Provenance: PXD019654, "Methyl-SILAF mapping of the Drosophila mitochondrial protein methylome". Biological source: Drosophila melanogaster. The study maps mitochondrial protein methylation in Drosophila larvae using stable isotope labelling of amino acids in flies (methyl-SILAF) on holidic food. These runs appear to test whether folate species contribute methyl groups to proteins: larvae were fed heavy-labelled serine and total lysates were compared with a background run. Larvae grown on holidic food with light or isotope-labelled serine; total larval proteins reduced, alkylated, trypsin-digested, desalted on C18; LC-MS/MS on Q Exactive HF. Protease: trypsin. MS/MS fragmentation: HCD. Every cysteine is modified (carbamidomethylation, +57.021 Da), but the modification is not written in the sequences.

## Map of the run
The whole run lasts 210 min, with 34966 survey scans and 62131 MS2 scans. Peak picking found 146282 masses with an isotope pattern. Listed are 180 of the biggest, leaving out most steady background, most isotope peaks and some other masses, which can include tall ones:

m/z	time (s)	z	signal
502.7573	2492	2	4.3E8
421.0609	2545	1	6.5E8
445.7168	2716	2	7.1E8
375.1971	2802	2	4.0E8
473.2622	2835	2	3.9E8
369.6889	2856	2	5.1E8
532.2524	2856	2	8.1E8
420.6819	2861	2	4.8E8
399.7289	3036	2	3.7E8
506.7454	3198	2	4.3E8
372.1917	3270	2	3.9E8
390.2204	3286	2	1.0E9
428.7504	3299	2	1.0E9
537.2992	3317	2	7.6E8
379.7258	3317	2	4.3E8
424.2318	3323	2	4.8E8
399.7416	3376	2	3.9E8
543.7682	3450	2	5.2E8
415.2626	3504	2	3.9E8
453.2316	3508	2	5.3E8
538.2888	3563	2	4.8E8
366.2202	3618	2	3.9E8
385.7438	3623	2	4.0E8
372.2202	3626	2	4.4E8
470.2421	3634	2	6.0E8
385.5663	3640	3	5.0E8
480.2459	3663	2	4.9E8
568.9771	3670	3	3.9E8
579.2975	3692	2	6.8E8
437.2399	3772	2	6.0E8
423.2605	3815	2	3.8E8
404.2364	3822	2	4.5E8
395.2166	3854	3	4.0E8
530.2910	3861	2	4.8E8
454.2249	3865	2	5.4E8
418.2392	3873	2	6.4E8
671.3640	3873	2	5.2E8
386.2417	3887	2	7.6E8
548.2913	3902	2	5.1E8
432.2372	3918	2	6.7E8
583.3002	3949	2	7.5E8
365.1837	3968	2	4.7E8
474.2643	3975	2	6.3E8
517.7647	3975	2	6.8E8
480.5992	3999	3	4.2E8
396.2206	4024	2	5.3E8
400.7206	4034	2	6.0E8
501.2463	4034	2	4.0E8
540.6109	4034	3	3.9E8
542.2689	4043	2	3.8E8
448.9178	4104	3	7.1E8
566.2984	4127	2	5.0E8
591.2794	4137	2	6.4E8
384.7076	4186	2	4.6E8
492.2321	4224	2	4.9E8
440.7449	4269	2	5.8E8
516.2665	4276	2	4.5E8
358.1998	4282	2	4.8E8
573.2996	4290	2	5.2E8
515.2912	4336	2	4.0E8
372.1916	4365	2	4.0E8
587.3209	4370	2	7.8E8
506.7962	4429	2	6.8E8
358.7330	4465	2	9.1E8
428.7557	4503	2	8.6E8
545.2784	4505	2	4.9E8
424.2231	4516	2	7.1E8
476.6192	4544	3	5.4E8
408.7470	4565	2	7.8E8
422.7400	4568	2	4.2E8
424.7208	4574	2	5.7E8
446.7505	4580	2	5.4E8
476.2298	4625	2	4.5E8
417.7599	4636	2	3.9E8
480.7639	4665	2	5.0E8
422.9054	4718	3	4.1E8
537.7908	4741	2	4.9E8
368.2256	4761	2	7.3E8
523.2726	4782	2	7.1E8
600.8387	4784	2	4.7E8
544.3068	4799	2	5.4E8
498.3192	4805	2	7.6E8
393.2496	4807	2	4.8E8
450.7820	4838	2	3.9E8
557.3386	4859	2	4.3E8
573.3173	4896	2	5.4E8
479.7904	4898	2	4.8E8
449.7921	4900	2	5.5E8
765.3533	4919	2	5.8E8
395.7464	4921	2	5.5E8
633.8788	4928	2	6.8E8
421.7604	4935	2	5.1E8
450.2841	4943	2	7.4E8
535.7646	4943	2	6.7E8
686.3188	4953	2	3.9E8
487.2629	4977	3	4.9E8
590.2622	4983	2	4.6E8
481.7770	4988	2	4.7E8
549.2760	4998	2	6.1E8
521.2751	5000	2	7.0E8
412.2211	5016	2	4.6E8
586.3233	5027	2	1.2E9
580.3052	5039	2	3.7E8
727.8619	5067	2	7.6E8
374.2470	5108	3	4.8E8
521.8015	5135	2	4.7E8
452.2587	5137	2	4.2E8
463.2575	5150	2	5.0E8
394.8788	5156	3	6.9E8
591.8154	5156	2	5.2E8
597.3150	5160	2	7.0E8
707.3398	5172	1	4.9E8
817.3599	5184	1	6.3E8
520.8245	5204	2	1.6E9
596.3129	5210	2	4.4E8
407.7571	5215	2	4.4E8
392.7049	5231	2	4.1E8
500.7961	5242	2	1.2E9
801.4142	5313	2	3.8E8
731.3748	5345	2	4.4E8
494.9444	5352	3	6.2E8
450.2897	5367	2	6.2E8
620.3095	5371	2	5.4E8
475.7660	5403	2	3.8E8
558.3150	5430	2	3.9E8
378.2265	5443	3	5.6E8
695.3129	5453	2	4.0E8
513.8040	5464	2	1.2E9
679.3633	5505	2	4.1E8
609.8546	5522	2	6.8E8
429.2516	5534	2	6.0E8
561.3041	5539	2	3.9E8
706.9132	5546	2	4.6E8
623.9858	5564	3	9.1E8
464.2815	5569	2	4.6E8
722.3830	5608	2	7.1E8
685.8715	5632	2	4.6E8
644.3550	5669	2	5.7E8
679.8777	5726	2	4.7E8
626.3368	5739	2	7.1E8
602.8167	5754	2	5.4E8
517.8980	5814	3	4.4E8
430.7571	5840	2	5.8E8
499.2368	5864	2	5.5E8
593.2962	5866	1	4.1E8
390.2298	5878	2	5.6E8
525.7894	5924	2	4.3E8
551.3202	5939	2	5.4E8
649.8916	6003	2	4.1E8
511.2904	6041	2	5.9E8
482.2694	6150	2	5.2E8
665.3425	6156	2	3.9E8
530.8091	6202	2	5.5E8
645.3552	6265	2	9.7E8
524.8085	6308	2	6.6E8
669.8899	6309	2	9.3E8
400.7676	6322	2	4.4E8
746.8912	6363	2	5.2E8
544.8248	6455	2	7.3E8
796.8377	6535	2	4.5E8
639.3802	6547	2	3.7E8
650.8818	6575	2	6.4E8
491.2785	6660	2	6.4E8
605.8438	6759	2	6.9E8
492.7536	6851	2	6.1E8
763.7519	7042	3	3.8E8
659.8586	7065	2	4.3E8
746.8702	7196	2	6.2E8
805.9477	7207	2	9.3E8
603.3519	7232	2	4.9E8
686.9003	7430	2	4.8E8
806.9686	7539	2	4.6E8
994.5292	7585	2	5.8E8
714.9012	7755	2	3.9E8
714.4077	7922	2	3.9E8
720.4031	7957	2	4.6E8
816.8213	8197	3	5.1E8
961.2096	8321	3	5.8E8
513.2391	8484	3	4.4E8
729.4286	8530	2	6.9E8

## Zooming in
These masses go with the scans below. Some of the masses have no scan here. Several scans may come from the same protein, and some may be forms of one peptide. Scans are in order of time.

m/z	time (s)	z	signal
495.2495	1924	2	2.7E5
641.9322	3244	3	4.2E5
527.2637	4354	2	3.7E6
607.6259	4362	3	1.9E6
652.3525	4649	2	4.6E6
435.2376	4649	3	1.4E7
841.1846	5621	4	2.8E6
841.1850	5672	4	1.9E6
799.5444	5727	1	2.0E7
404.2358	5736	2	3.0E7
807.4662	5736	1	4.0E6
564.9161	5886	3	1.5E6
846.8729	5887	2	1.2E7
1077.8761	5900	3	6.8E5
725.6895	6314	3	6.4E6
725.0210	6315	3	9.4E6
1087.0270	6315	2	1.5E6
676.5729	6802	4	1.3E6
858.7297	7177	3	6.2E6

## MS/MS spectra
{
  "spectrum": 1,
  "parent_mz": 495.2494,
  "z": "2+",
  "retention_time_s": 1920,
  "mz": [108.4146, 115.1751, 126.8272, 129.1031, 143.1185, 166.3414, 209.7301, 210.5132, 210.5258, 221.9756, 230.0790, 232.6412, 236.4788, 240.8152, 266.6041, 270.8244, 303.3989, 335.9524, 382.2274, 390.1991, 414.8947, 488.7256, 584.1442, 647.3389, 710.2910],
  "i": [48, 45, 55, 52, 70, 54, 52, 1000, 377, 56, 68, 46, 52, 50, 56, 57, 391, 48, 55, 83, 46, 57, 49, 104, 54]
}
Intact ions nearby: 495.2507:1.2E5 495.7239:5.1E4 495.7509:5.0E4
Candidates:
1. GDGIEKNEK, 0.50
Source protein: Cytochrome c oxidase assembly factor 7 homolog (Coa7, Q9W5N0), if the peptide is right
Fragment annotation: {"y3": 390.1991, "y5": 647.3389, "b3": 230.0790, "y1-H2O": 129.1031}

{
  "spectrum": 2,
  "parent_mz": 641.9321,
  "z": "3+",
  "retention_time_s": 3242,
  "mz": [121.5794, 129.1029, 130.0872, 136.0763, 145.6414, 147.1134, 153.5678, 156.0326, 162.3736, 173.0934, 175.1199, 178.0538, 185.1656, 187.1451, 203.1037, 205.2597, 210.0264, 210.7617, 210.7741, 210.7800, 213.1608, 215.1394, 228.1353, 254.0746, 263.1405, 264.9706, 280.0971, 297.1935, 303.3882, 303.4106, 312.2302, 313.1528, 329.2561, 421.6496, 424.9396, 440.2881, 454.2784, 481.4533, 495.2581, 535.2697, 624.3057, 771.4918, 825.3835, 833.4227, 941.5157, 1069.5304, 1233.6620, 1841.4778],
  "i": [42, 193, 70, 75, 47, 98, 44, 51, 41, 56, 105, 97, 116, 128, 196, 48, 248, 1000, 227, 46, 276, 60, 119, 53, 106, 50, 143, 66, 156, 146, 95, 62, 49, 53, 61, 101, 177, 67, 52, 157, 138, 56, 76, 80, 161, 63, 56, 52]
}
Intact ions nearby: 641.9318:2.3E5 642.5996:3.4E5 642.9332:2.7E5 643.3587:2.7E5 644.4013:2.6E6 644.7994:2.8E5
Candidates: no peptide assigned

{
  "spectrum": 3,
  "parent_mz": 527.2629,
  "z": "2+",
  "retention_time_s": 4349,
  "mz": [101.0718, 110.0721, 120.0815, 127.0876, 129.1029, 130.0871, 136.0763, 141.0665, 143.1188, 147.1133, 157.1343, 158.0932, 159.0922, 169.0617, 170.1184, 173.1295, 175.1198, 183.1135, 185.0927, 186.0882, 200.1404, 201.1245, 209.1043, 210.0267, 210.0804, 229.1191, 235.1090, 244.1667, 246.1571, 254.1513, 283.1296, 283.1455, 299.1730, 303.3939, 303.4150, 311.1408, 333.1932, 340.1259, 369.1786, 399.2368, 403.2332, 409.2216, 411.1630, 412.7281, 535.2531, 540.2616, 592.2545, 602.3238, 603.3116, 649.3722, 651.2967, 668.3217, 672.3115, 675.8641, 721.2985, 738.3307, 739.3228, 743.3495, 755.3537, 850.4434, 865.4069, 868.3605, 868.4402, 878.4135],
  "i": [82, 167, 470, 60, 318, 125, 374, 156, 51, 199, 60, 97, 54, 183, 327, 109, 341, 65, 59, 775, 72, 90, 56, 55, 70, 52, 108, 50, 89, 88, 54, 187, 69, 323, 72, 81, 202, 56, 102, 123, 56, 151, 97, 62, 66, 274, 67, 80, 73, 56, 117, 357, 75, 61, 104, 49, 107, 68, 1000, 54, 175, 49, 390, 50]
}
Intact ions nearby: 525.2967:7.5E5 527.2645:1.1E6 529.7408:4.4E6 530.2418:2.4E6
Candidates:
1. ANLSQMYAR, 0.99
Source protein: Cytochrome c oxidase assembly factor 7 homolog (Coa7, Q9W5N0)
Fragment annotation: {"y1": 175.1198, "y2": 246.1571, "y3": 409.2216, "y4": 540.2616, "y5": 668.3217, "y6": 755.3537, "y7": 868.4402, "b2": 186.0882, "b3": 299.1730, "y5-NH3": 651.2967, "y6-NH3": 738.3307, "b2-NH3": 169.0617, "b4-NH3": 369.1786, "a2": 158.0932, "internal LS-CO": 173.1295, "internal LS-H2O": 183.1135, "internal LS": 201.1245, "internal YA": 235.1090, "imm Q": 101.0718, "imm Y": 136.0763}

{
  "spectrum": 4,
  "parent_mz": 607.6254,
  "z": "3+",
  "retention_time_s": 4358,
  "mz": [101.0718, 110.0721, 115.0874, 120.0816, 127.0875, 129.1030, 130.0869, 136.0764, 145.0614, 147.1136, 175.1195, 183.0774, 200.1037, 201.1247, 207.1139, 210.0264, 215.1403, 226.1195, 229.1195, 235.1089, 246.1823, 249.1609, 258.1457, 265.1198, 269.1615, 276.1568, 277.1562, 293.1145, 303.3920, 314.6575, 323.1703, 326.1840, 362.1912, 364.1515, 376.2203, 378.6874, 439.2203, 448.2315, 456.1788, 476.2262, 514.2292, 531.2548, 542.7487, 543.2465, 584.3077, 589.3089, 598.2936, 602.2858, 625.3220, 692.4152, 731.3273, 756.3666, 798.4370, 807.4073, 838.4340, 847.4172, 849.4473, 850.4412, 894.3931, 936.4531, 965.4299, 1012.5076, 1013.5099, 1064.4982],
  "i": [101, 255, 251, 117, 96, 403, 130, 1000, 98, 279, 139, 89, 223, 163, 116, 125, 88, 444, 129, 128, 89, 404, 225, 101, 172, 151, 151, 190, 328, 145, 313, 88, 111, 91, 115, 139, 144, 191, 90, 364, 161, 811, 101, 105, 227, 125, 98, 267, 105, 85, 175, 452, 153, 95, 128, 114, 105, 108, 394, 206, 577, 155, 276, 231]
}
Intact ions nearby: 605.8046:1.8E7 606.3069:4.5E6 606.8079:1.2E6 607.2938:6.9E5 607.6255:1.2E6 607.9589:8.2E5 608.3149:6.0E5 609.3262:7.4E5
Candidates:
1. SGSKGNPQVAYEYYEK selected as M+1, 0.99
Source protein: Cytochrome c oxidase assembly factor 7 homolog (Coa7, Q9W5N0)
Fragment annotation: {"y1": 147.1136, "y2": 276.1568, "y3": 439.2203, "y4": 602.2858, "y5": 731.3273, "y6": 894.3931, "y7": 965.4299, "y8": 1064.4982, "b2": 145.0614, "b6": 531.2548, "b7 2+": 314.6575, "b8": 756.3666, "b8 2+": 378.6874, "y1-H2O": 129.1030, "y1-NH3": 130.0869, "y2-H2O": 258.1457, "b5-H2O 2+": 200.1037, "b6-NH3": 514.2292, "internal AY-CO": 207.1139, "internal PQ": 226.1195, "internal AY": 235.1089, "internal YE-CO": 265.1198, "internal YE": 293.1145, "internal AYE": 364.1515, "internal YEY": 456.1788, "imm Q": 101.0718, "imm Y": 136.0764}

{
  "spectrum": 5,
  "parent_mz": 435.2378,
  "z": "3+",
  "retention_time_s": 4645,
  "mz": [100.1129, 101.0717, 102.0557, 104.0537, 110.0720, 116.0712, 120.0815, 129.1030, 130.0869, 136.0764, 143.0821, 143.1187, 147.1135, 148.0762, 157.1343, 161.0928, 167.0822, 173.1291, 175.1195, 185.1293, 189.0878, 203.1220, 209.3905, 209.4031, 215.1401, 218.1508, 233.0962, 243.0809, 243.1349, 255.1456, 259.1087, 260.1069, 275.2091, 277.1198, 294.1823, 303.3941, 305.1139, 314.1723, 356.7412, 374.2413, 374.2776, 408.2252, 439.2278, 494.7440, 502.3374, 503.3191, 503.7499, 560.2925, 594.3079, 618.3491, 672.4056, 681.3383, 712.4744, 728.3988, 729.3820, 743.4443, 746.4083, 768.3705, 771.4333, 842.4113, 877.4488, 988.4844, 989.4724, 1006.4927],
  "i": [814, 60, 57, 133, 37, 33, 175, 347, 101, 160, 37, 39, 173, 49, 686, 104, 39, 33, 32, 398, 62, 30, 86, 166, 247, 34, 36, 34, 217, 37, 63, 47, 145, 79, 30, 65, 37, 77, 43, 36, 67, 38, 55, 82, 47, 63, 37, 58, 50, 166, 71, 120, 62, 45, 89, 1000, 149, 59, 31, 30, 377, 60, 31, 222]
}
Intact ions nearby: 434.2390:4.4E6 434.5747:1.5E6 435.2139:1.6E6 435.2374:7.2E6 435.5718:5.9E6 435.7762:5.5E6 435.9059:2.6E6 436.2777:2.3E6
Candidates:
1. LALEMQDEVKK, 0.99
Source protein: Cytochrome c oxidase assembly factor 7 homolog (Coa7, Q9W5N0)
Fragment annotation: {"y1": 147.1135, "y2": 275.2091, "y3": 374.2776, "y4": 503.3191, "y5": 618.3491, "y6": 746.4083, "y7": 877.4488, "y7 2+": 439.2278, "y8": 1006.4927, "y8 2+": 503.7499, "y9 2+": 560.2925, "b2": 185.1293, "y1-H2O": 129.1030, "y1-NH3": 130.0869, "y6-H2O": 728.3988, "y6-NH3": 729.3820, "y8-H2O": 988.4844, "y8-NH3": 989.4724, "y8-H2O 2+": 494.7440, "a2": 157.1343, "internal ALE": 314.1723, "imm Q": 101.0717, "imm E": 102.0557, "imm M": 104.0537}

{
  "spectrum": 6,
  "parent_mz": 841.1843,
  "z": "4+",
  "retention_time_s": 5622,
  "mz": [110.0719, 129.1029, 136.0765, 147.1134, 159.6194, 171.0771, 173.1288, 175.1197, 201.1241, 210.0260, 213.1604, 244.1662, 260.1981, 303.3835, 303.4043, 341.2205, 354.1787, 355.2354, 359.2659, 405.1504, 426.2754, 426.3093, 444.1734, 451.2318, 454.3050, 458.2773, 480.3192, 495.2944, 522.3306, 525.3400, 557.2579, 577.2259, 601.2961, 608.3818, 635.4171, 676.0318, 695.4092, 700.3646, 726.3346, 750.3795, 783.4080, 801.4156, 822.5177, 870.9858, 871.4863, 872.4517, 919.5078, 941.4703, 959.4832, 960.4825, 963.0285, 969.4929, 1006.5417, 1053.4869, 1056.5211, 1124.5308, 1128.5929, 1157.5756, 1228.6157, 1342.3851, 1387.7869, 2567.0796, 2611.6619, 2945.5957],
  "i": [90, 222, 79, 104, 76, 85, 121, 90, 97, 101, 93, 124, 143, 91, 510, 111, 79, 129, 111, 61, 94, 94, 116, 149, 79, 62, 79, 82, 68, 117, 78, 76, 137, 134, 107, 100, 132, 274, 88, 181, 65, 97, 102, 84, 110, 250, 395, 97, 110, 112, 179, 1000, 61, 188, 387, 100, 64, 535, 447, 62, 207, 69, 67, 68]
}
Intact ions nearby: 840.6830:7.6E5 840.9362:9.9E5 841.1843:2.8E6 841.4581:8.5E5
Candidates:
1. KADQSAVTASSGSGTSSPPAGQPPLKDSDYIVLK selected as M+2, 0.90
Source protein: Cytochrome c oxidase assembly factor 7 homolog (Coa7, Q9W5N0)
Fragment annotation: {"y1": 147.1134, "y2": 260.1981, "y3": 359.2659, "y5": 635.4171, "y12": 1387.7869, "y16 2+": 870.9858, "y17 2+": 919.5078, "y18 2+": 963.0285, "y19 2+": 1006.5417, "b6": 601.2961, "b7": 700.3646, "b8": 801.4156, "b9": 872.4517, "b10": 959.4832, "y1-H2O": 129.1029, "b8-H2O": 783.4080, "b10-H2O": 941.4703, "internal PAGQ": 354.1787, "internal PPAGQ": 451.2318, "imm Y": 136.0765, "y16 2+ iso1": 871.4863, "b10 iso1": 960.4825}

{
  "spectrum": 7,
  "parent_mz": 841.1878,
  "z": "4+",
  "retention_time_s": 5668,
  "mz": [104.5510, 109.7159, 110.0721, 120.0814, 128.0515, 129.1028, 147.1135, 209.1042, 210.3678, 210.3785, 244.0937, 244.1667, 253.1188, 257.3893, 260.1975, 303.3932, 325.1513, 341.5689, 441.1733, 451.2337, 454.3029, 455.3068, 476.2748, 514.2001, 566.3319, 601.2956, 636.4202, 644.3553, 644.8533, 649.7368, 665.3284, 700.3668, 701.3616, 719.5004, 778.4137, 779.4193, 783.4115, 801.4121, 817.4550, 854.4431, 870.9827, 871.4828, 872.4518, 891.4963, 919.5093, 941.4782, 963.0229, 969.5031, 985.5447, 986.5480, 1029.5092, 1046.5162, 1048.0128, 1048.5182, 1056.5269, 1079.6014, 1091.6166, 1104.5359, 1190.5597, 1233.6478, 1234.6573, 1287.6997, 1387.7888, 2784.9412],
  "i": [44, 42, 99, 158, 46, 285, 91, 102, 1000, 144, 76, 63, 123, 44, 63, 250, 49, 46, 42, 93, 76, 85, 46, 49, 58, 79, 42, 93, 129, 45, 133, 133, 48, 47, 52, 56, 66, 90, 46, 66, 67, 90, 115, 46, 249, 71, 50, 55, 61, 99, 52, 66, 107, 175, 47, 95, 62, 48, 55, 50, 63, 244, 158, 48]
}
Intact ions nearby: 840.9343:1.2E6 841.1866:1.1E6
Candidates:
1. KADQSAVTASSGSGTSSPPAGQPPLKDSDYIVLK selected as M+2, 0.90
Source protein: Cytochrome c oxidase assembly factor 7 homolog (Coa7, Q9W5N0)
Fragment annotation: {"y1": 147.1135, "y2": 260.1975, "y12": 1387.7888, "y16 2+": 870.9827, "y17 2+": 919.5093, "y18 2+": 963.0229, "b6": 601.2956, "b7": 700.3668, "b8": 801.4121, "b9": 872.4518, "b11": 1046.5162, "b13": 1190.5597, "y1-H2O": 129.1028, "b9-H2O": 854.4431, "b10-H2O": 941.4782, "internal PPAGQ": 451.2337, "y16 2+ iso1": 871.4828}

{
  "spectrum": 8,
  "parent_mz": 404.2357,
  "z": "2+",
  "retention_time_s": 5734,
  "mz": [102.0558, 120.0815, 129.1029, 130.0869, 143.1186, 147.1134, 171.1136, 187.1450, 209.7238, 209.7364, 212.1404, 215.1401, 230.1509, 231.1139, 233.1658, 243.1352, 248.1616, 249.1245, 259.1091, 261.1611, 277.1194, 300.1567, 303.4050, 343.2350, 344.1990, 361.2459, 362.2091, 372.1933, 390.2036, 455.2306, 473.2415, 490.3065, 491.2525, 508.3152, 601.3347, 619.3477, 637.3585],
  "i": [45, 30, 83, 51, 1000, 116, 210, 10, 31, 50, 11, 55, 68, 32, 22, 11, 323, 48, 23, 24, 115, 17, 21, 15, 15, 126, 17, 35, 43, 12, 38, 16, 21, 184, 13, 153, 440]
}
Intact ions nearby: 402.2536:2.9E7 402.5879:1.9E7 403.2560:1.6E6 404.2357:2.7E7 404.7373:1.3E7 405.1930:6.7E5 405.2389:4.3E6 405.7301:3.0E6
Candidates:
1. GLEFLTK, 0.99
Source protein: Cytochrome c oxidase assembly factor 7 homolog (Coa7, Q9W5N0)
Fragment annotation: {"y1": 147.1134, "y2": 248.1616, "y3": 361.2459, "y4": 508.3152, "y5": 637.3585, "b2": 171.1136, "b3": 300.1567, "y1-H2O": 129.1029, "y1-NH3": 130.0869, "y2-H2O": 230.1509, "y3-H2O": 343.2350, "y4-H2O": 490.3065, "y5-H2O": 619.3477, "a2": 143.1186, "internal LT-CO": 187.1450, "internal LT": 215.1401, "internal FL-CO": 233.1658, "internal LE": 243.1352, "internal EF-CO": 249.1245, "internal EF-H2O": 259.1091, "internal FL": 261.1611, "internal EF": 277.1194, "internal FLT-H2O": 344.1990, "internal FLT": 362.2091, "internal LEF-H2O": 372.1933, "internal LEF": 390.2036, "internal EFLT": 491.2525, "imm E": 102.0558, "imm F": 120.0815}

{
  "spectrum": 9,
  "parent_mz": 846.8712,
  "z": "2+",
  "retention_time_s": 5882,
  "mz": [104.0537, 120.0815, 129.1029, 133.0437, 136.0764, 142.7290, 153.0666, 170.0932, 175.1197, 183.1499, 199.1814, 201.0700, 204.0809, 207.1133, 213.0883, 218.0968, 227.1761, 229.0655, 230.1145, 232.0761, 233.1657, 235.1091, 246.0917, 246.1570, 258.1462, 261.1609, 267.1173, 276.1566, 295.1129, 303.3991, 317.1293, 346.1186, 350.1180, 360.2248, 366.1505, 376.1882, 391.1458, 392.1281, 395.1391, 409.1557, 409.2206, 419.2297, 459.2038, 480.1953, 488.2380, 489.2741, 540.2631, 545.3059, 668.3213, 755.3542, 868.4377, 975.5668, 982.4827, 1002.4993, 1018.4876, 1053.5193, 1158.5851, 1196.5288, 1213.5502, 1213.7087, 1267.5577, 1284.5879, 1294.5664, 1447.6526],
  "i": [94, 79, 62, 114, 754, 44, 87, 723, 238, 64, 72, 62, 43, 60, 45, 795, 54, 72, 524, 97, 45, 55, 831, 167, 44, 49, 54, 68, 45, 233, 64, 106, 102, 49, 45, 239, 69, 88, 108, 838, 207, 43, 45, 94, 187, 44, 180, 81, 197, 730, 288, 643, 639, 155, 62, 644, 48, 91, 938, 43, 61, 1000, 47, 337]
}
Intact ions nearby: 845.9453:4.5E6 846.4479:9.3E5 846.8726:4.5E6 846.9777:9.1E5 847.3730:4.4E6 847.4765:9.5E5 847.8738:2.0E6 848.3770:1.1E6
Against scan 3, this peptide measures about 639.22 Da heavier. The peaks in common include that scan's y1, y2, y3, y4, y5, y6 and y7.
Candidates:
1. NMYACANLSQMYAR, 0.99
Source protein: Cytochrome c oxidase assembly factor 7 homolog (Coa7, Q9W5N0)
Fragment annotation: {"y1": 175.1197, "y2": 246.1570, "y3": 409.2206, "y4": 540.2631, "y5": 668.3213, "y6": 755.3542, "y7": 868.4377, "y8": 982.4827, "y9": 1053.5193, "y10": 1213.5502, "y11": 1284.5879, "y12": 1447.6526, "b2": 246.0917, "b3": 409.1557, "b4": 480.1953, "y10-NH3": 1196.5288, "y11-NH3": 1267.5577, "b2-NH3": 229.0655, "b3-H2O": 391.1458, "b3-NH3": 392.1281, "a2": 218.0968, "internal AC-CO": 204.0809, "internal YA-CO": 207.1133, "internal AC": 232.0761, "internal YA": 235.1091, "internal MY-CO": 267.1173, "internal MY": 295.1129, "internal CAN": 346.1186, "internal MYA": 366.1505, "internal YAC": 395.1391, "internal CANL": 459.2038, "imm M": 104.0537, "imm C(cam)": 133.0437, "imm Y": 136.0764}

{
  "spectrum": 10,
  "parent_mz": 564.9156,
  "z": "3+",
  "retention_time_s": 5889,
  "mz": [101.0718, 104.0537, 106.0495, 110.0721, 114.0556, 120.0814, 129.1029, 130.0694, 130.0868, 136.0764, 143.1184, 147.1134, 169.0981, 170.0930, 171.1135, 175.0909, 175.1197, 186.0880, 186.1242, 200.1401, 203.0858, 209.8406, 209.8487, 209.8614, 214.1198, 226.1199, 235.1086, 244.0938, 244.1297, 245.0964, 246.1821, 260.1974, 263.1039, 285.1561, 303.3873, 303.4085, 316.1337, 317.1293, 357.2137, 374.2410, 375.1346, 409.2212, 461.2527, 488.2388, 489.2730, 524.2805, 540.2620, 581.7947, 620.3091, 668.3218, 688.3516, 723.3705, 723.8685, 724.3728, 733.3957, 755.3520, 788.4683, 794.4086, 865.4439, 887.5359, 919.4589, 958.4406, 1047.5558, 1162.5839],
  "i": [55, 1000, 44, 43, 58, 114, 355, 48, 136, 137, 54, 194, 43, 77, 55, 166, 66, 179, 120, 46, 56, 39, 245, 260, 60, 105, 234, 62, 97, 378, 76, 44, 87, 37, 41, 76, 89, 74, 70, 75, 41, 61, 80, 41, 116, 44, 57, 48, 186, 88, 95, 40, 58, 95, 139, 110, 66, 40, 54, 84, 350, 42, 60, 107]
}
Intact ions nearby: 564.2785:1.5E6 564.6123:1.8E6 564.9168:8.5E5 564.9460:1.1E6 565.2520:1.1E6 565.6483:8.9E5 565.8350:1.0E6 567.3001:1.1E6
Same neutral mass as scan 9, in a different charge state and at about the same time. Shared peaks include scan 9's y1, y3, y4, y5 and y6.
Candidates:
1. NMYACANLSQMYAR, 0.90
Source protein: Cytochrome c oxidase assembly factor 7 homolog (Coa7, Q9W5N0)
Fragment annotation: {"y1": 175.1197, "y3": 409.2212, "y4": 540.2620, "y5": 668.3218, "y6": 755.3520, "imm Q": 101.0718, "imm M": 104.0537, "imm Y": 136.0764}

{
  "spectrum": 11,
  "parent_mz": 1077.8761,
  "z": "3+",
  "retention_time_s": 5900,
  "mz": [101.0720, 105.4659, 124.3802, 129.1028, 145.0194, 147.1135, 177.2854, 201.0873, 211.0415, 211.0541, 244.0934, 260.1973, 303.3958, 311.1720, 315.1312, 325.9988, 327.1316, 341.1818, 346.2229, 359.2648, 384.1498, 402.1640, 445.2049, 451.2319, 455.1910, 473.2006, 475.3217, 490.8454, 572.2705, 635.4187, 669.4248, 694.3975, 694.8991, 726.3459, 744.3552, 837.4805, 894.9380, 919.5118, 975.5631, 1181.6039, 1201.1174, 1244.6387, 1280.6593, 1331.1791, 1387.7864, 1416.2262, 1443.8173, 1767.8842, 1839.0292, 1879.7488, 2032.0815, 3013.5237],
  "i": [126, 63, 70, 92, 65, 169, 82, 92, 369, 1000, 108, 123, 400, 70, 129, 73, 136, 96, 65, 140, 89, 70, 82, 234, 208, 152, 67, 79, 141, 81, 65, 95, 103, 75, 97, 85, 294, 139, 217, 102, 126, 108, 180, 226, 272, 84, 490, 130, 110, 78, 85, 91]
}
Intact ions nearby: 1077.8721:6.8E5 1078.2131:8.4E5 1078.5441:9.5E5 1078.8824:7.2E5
Candidates:
1. ADQSAVTASSGSGTSSPPAGQPPLKDSDYIVLK, 0.90
Source protein: Cytochrome c oxidase assembly factor 7 homolog (Coa7, Q9W5N0)
Fragment annotation: {"y1": 147.1135, "y2": 260.1973, "y3": 359.2648, "y5": 635.4187, "y7": 837.4805, "y12": 1387.7864, "y12 2+": 694.3975, "y17 2+": 919.5118, "y24 2+": 1201.1174, "y25 2+": 1244.6387, "b3": 315.1312, "b4": 402.1640, "b5": 473.2006, "b6": 572.2705, "b8": 744.3552, "y1-H2O": 129.1028, "b4-H2O": 384.1498, "b5-H2O": 455.1910, "b8-H2O": 726.3459, "a5": 445.2049, "internal PPAGQ": 451.2319, "imm Q": 101.0720, "y12 2+ iso1": 694.8991}

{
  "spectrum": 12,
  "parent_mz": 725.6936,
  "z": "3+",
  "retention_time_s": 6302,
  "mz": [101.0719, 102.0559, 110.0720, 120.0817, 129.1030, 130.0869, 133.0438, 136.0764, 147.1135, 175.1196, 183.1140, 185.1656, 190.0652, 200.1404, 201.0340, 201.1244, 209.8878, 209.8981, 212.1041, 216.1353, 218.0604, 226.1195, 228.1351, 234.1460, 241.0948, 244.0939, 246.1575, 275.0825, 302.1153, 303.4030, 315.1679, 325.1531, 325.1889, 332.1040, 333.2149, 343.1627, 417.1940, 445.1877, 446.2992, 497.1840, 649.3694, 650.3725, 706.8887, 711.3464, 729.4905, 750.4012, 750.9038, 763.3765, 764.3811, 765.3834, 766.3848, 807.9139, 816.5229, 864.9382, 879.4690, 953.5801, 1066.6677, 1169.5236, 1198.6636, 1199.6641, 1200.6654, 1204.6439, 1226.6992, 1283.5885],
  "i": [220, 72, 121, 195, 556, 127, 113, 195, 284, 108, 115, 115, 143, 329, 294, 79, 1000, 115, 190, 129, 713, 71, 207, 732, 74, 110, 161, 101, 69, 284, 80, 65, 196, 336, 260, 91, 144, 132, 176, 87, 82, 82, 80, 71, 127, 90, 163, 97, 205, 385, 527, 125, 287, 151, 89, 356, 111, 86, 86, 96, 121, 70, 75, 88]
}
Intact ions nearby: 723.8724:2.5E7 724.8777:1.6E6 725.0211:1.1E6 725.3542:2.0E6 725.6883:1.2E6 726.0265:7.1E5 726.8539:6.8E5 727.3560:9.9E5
Candidates:
1. GCNLNDSDACLHSGLLLVSK selected as M+2, 0.99
Source protein: Cytochrome c oxidase assembly factor 7 homolog (Coa7, Q9W5N0)
Fragment annotation: {"y1": 147.1135, "y2": 234.1460, "y3": 333.2149, "y4": 446.2992, "y7": 729.4905, "y8": 816.5229, "y9": 953.5801, "y10": 1066.6677, "y11": 1226.6992, "y12 2+": 649.3694, "y13 2+": 706.8887, "y14 2+": 750.4012, "y15 2+": 807.9139, "y16 2+": 864.9382, "b2": 218.0604, "b3": 332.1040, "b4": 445.1877, "y1-H2O": 129.1030, "y1-NH3": 130.0869, "y2-H2O": 216.1353, "a2": 190.0652, "a4": 417.1940, "internal LND": 343.1627, "imm H": 110.0720, "imm C(cam)": 133.0438, "y14 2+ iso1": 750.9038}

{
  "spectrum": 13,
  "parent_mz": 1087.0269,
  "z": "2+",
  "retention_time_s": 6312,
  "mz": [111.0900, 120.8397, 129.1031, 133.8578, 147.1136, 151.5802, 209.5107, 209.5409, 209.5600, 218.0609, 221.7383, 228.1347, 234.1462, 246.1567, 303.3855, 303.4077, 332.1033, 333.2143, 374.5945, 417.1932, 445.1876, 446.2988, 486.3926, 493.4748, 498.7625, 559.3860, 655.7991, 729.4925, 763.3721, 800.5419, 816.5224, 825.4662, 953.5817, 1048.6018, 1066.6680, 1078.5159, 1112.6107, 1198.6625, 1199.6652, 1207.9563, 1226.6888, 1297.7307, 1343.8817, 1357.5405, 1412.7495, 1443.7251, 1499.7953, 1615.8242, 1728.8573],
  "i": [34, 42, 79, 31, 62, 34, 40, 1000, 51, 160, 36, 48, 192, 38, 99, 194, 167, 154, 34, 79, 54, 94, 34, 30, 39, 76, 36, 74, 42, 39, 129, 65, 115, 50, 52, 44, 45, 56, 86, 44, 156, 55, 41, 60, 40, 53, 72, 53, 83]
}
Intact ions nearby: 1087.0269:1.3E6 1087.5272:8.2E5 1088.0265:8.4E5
Candidates:
1. GCNLNDSDACLHSGLLLVSK, 0.99
Source protein: Cytochrome c oxidase assembly factor 7 homolog (Coa7, Q9W5N0)
Fragment annotation: {"y1": 147.1136, "y2": 234.1462, "y3": 333.2143, "y4": 446.2988, "y5": 559.3860, "y7": 729.4925, "y8": 816.5224, "y9": 953.5817, "y10": 1066.6680, "y11": 1226.6888, "y12": 1297.7307, "y13": 1412.7495, "y14": 1499.7953, "y16": 1728.8573, "b2": 218.0609, "b3": 332.1033, "b4": 445.1876, "b12": 1357.5405, "y1-H2O": 129.1031, "a4": 417.1932, "prec-NH3 2+": 1078.5159, "internal NL": 228.1347}

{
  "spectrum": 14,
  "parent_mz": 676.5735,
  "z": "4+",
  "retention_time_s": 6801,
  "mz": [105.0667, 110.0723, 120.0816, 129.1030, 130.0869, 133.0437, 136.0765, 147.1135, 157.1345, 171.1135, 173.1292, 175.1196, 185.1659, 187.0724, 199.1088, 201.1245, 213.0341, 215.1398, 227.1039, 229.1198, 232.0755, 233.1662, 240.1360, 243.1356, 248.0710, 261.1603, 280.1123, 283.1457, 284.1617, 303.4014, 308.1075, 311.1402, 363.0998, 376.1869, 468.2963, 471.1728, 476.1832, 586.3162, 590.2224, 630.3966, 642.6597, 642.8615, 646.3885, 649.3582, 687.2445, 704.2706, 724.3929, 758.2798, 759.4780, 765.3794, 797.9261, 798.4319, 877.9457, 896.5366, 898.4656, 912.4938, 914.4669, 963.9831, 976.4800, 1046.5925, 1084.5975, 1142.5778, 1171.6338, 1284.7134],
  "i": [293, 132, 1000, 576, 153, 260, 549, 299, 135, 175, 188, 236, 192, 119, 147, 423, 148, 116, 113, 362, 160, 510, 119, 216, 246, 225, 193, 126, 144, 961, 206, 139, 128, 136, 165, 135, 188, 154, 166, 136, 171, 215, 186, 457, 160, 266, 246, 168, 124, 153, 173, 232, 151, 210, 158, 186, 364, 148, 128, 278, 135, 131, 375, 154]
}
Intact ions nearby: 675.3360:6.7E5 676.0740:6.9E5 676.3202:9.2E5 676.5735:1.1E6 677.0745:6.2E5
Candidates:
1. SCDLNNATACFYLSGMHISGVQKK selected as M+2, 0.99
Source protein: Cytochrome c oxidase assembly factor 7 homolog (Coa7, Q9W5N0)
Fragment annotation: {"y1": 147.1135, "y6": 646.3885, "y7": 759.4780, "y8": 896.5366, "y10": 1084.5975, "y11": 1171.6338, "y11 2+": 586.3162, "y12": 1284.7134, "y12 2+": 642.8615, "y13 2+": 724.3929, "y14 2+": 797.9261, "y15 2+": 877.9457, "y17 2+": 963.9831, "b2": 248.0710, "b3": 363.0998, "b4": 476.1832, "b5": 590.2224, "b6": 704.2706, "y1-H2O": 129.1030, "y1-NH3": 130.0869, "b6-NH3": 687.2445, "b7-NH3": 758.2798, "internal CFY": 471.1728, "imm H": 110.0723, "imm F": 120.0816, "imm C(cam)": 133.0437, "imm Y": 136.0765, "y14 2+ iso1": 798.4319}

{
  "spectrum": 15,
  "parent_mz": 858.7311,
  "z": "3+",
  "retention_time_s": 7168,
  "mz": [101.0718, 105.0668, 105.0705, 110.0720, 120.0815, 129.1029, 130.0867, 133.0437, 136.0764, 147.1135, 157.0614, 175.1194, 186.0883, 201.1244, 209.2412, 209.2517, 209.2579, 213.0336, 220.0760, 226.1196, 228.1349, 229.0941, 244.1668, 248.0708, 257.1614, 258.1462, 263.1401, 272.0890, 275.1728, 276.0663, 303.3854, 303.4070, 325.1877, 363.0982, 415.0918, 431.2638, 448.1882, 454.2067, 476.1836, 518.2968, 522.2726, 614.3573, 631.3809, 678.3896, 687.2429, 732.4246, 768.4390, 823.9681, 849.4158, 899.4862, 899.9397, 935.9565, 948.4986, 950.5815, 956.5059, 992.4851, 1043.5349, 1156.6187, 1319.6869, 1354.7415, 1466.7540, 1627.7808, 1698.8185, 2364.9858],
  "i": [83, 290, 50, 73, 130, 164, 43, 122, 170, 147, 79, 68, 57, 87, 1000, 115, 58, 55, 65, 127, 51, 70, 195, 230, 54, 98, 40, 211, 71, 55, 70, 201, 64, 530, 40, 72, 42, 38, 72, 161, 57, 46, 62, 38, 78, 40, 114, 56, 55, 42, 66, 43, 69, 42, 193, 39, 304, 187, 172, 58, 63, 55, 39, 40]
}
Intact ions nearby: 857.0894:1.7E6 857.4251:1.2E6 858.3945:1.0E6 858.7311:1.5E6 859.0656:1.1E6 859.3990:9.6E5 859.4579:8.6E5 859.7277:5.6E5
Candidates:
1. SCDLNNATACFYLSGMHISGVQK selected as M+1, 0.99
Source protein: Cytochrome c oxidase assembly factor 7 homolog (Coa7, Q9W5N0)
Fragment annotation: {"y1": 147.1135, "y2": 275.1728, "y4": 431.2638, "y5": 518.2968, "y6": 631.3809, "y7": 768.4390, "y8": 899.4862, "y9": 956.5059, "y10": 1043.5349, "y10 2+": 522.2726, "y11": 1156.6187, "y12": 1319.6869, "y13": 1466.7540, "y15 2+": 849.4158, "y16 2+": 899.9397, "y18 2+": 992.4851, "b2": 248.0708, "b3": 363.0982, "b4": 476.1836, "y1-H2O": 129.1029, "y1-NH3": 130.0867, "y2-H2O": 257.1614, "y2-NH3": 258.1462, "y6-NH3": 614.3573, "b6-NH3": 687.2429, "a2": 220.0760, "a4": 448.1882, "internal NA": 186.0883, "internal LS": 201.1244, "internal LN": 228.1349, "internal NN": 229.0941, "internal CD": 276.0663, "imm Q": 101.0718, "imm H": 110.0720, "imm F": 120.0815, "imm C(cam)": 133.0437, "imm Y": 136.0764}

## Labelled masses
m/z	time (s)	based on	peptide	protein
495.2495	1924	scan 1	GDGIEKNEK (only a guess)	Coa7, if the peptide is right
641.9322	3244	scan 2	unlabelled	-
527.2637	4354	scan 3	ANLSQMYAR	Coa7
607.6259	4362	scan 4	SGSKGNPQVAYEYYEK selected as M+1	Coa7
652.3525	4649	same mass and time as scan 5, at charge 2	LALEMQDEVKK	Coa7
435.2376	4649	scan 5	LALEMQDEVKK	Coa7
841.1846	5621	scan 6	KADQSAVTASSGSGTSSPPAGQPPLKDSDYIVLK selected as M+2	Coa7
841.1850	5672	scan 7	KADQSAVTASSGSGTSSPPAGQPPLKDSDYIVLK selected as M+2	Coa7
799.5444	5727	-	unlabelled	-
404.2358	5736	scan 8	GLEFLTK	Coa7
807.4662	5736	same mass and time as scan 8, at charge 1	GLEFLTK	Coa7
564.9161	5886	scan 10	NMYACANLSQMYAR	Coa7
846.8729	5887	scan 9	NMYACANLSQMYAR	Coa7
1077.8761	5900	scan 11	ADQSAVTASSGSGTSSPPAGQPPLKDSDYIVLK	Coa7
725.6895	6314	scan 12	GCNLNDSDACLHSGLLLVSK selected as M+2	Coa7
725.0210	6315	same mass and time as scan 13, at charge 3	GCNLNDSDACLHSGLLLVSK	Coa7
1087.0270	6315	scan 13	GCNLNDSDACLHSGLLLVSK	Coa7
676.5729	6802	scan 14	SCDLNNATACFYLSGMHISGVQKK selected as M+2	Coa7
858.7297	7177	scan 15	SCDLNNATACFYLSGMHISGVQK selected as M+1	Coa7

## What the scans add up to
- Scans 3, 4, 5, 6, 7, 8, 9, 10, 11, 12, 13, 14 and 15: 10 peptides of Cytochrome c oxidase assembly factor 7 homolog (Coa7, Q9W5N0). These scans cover residues 83-118, 131-194, 211-224 and 241-251 of its 266 residues. Scan 1 may belong here too.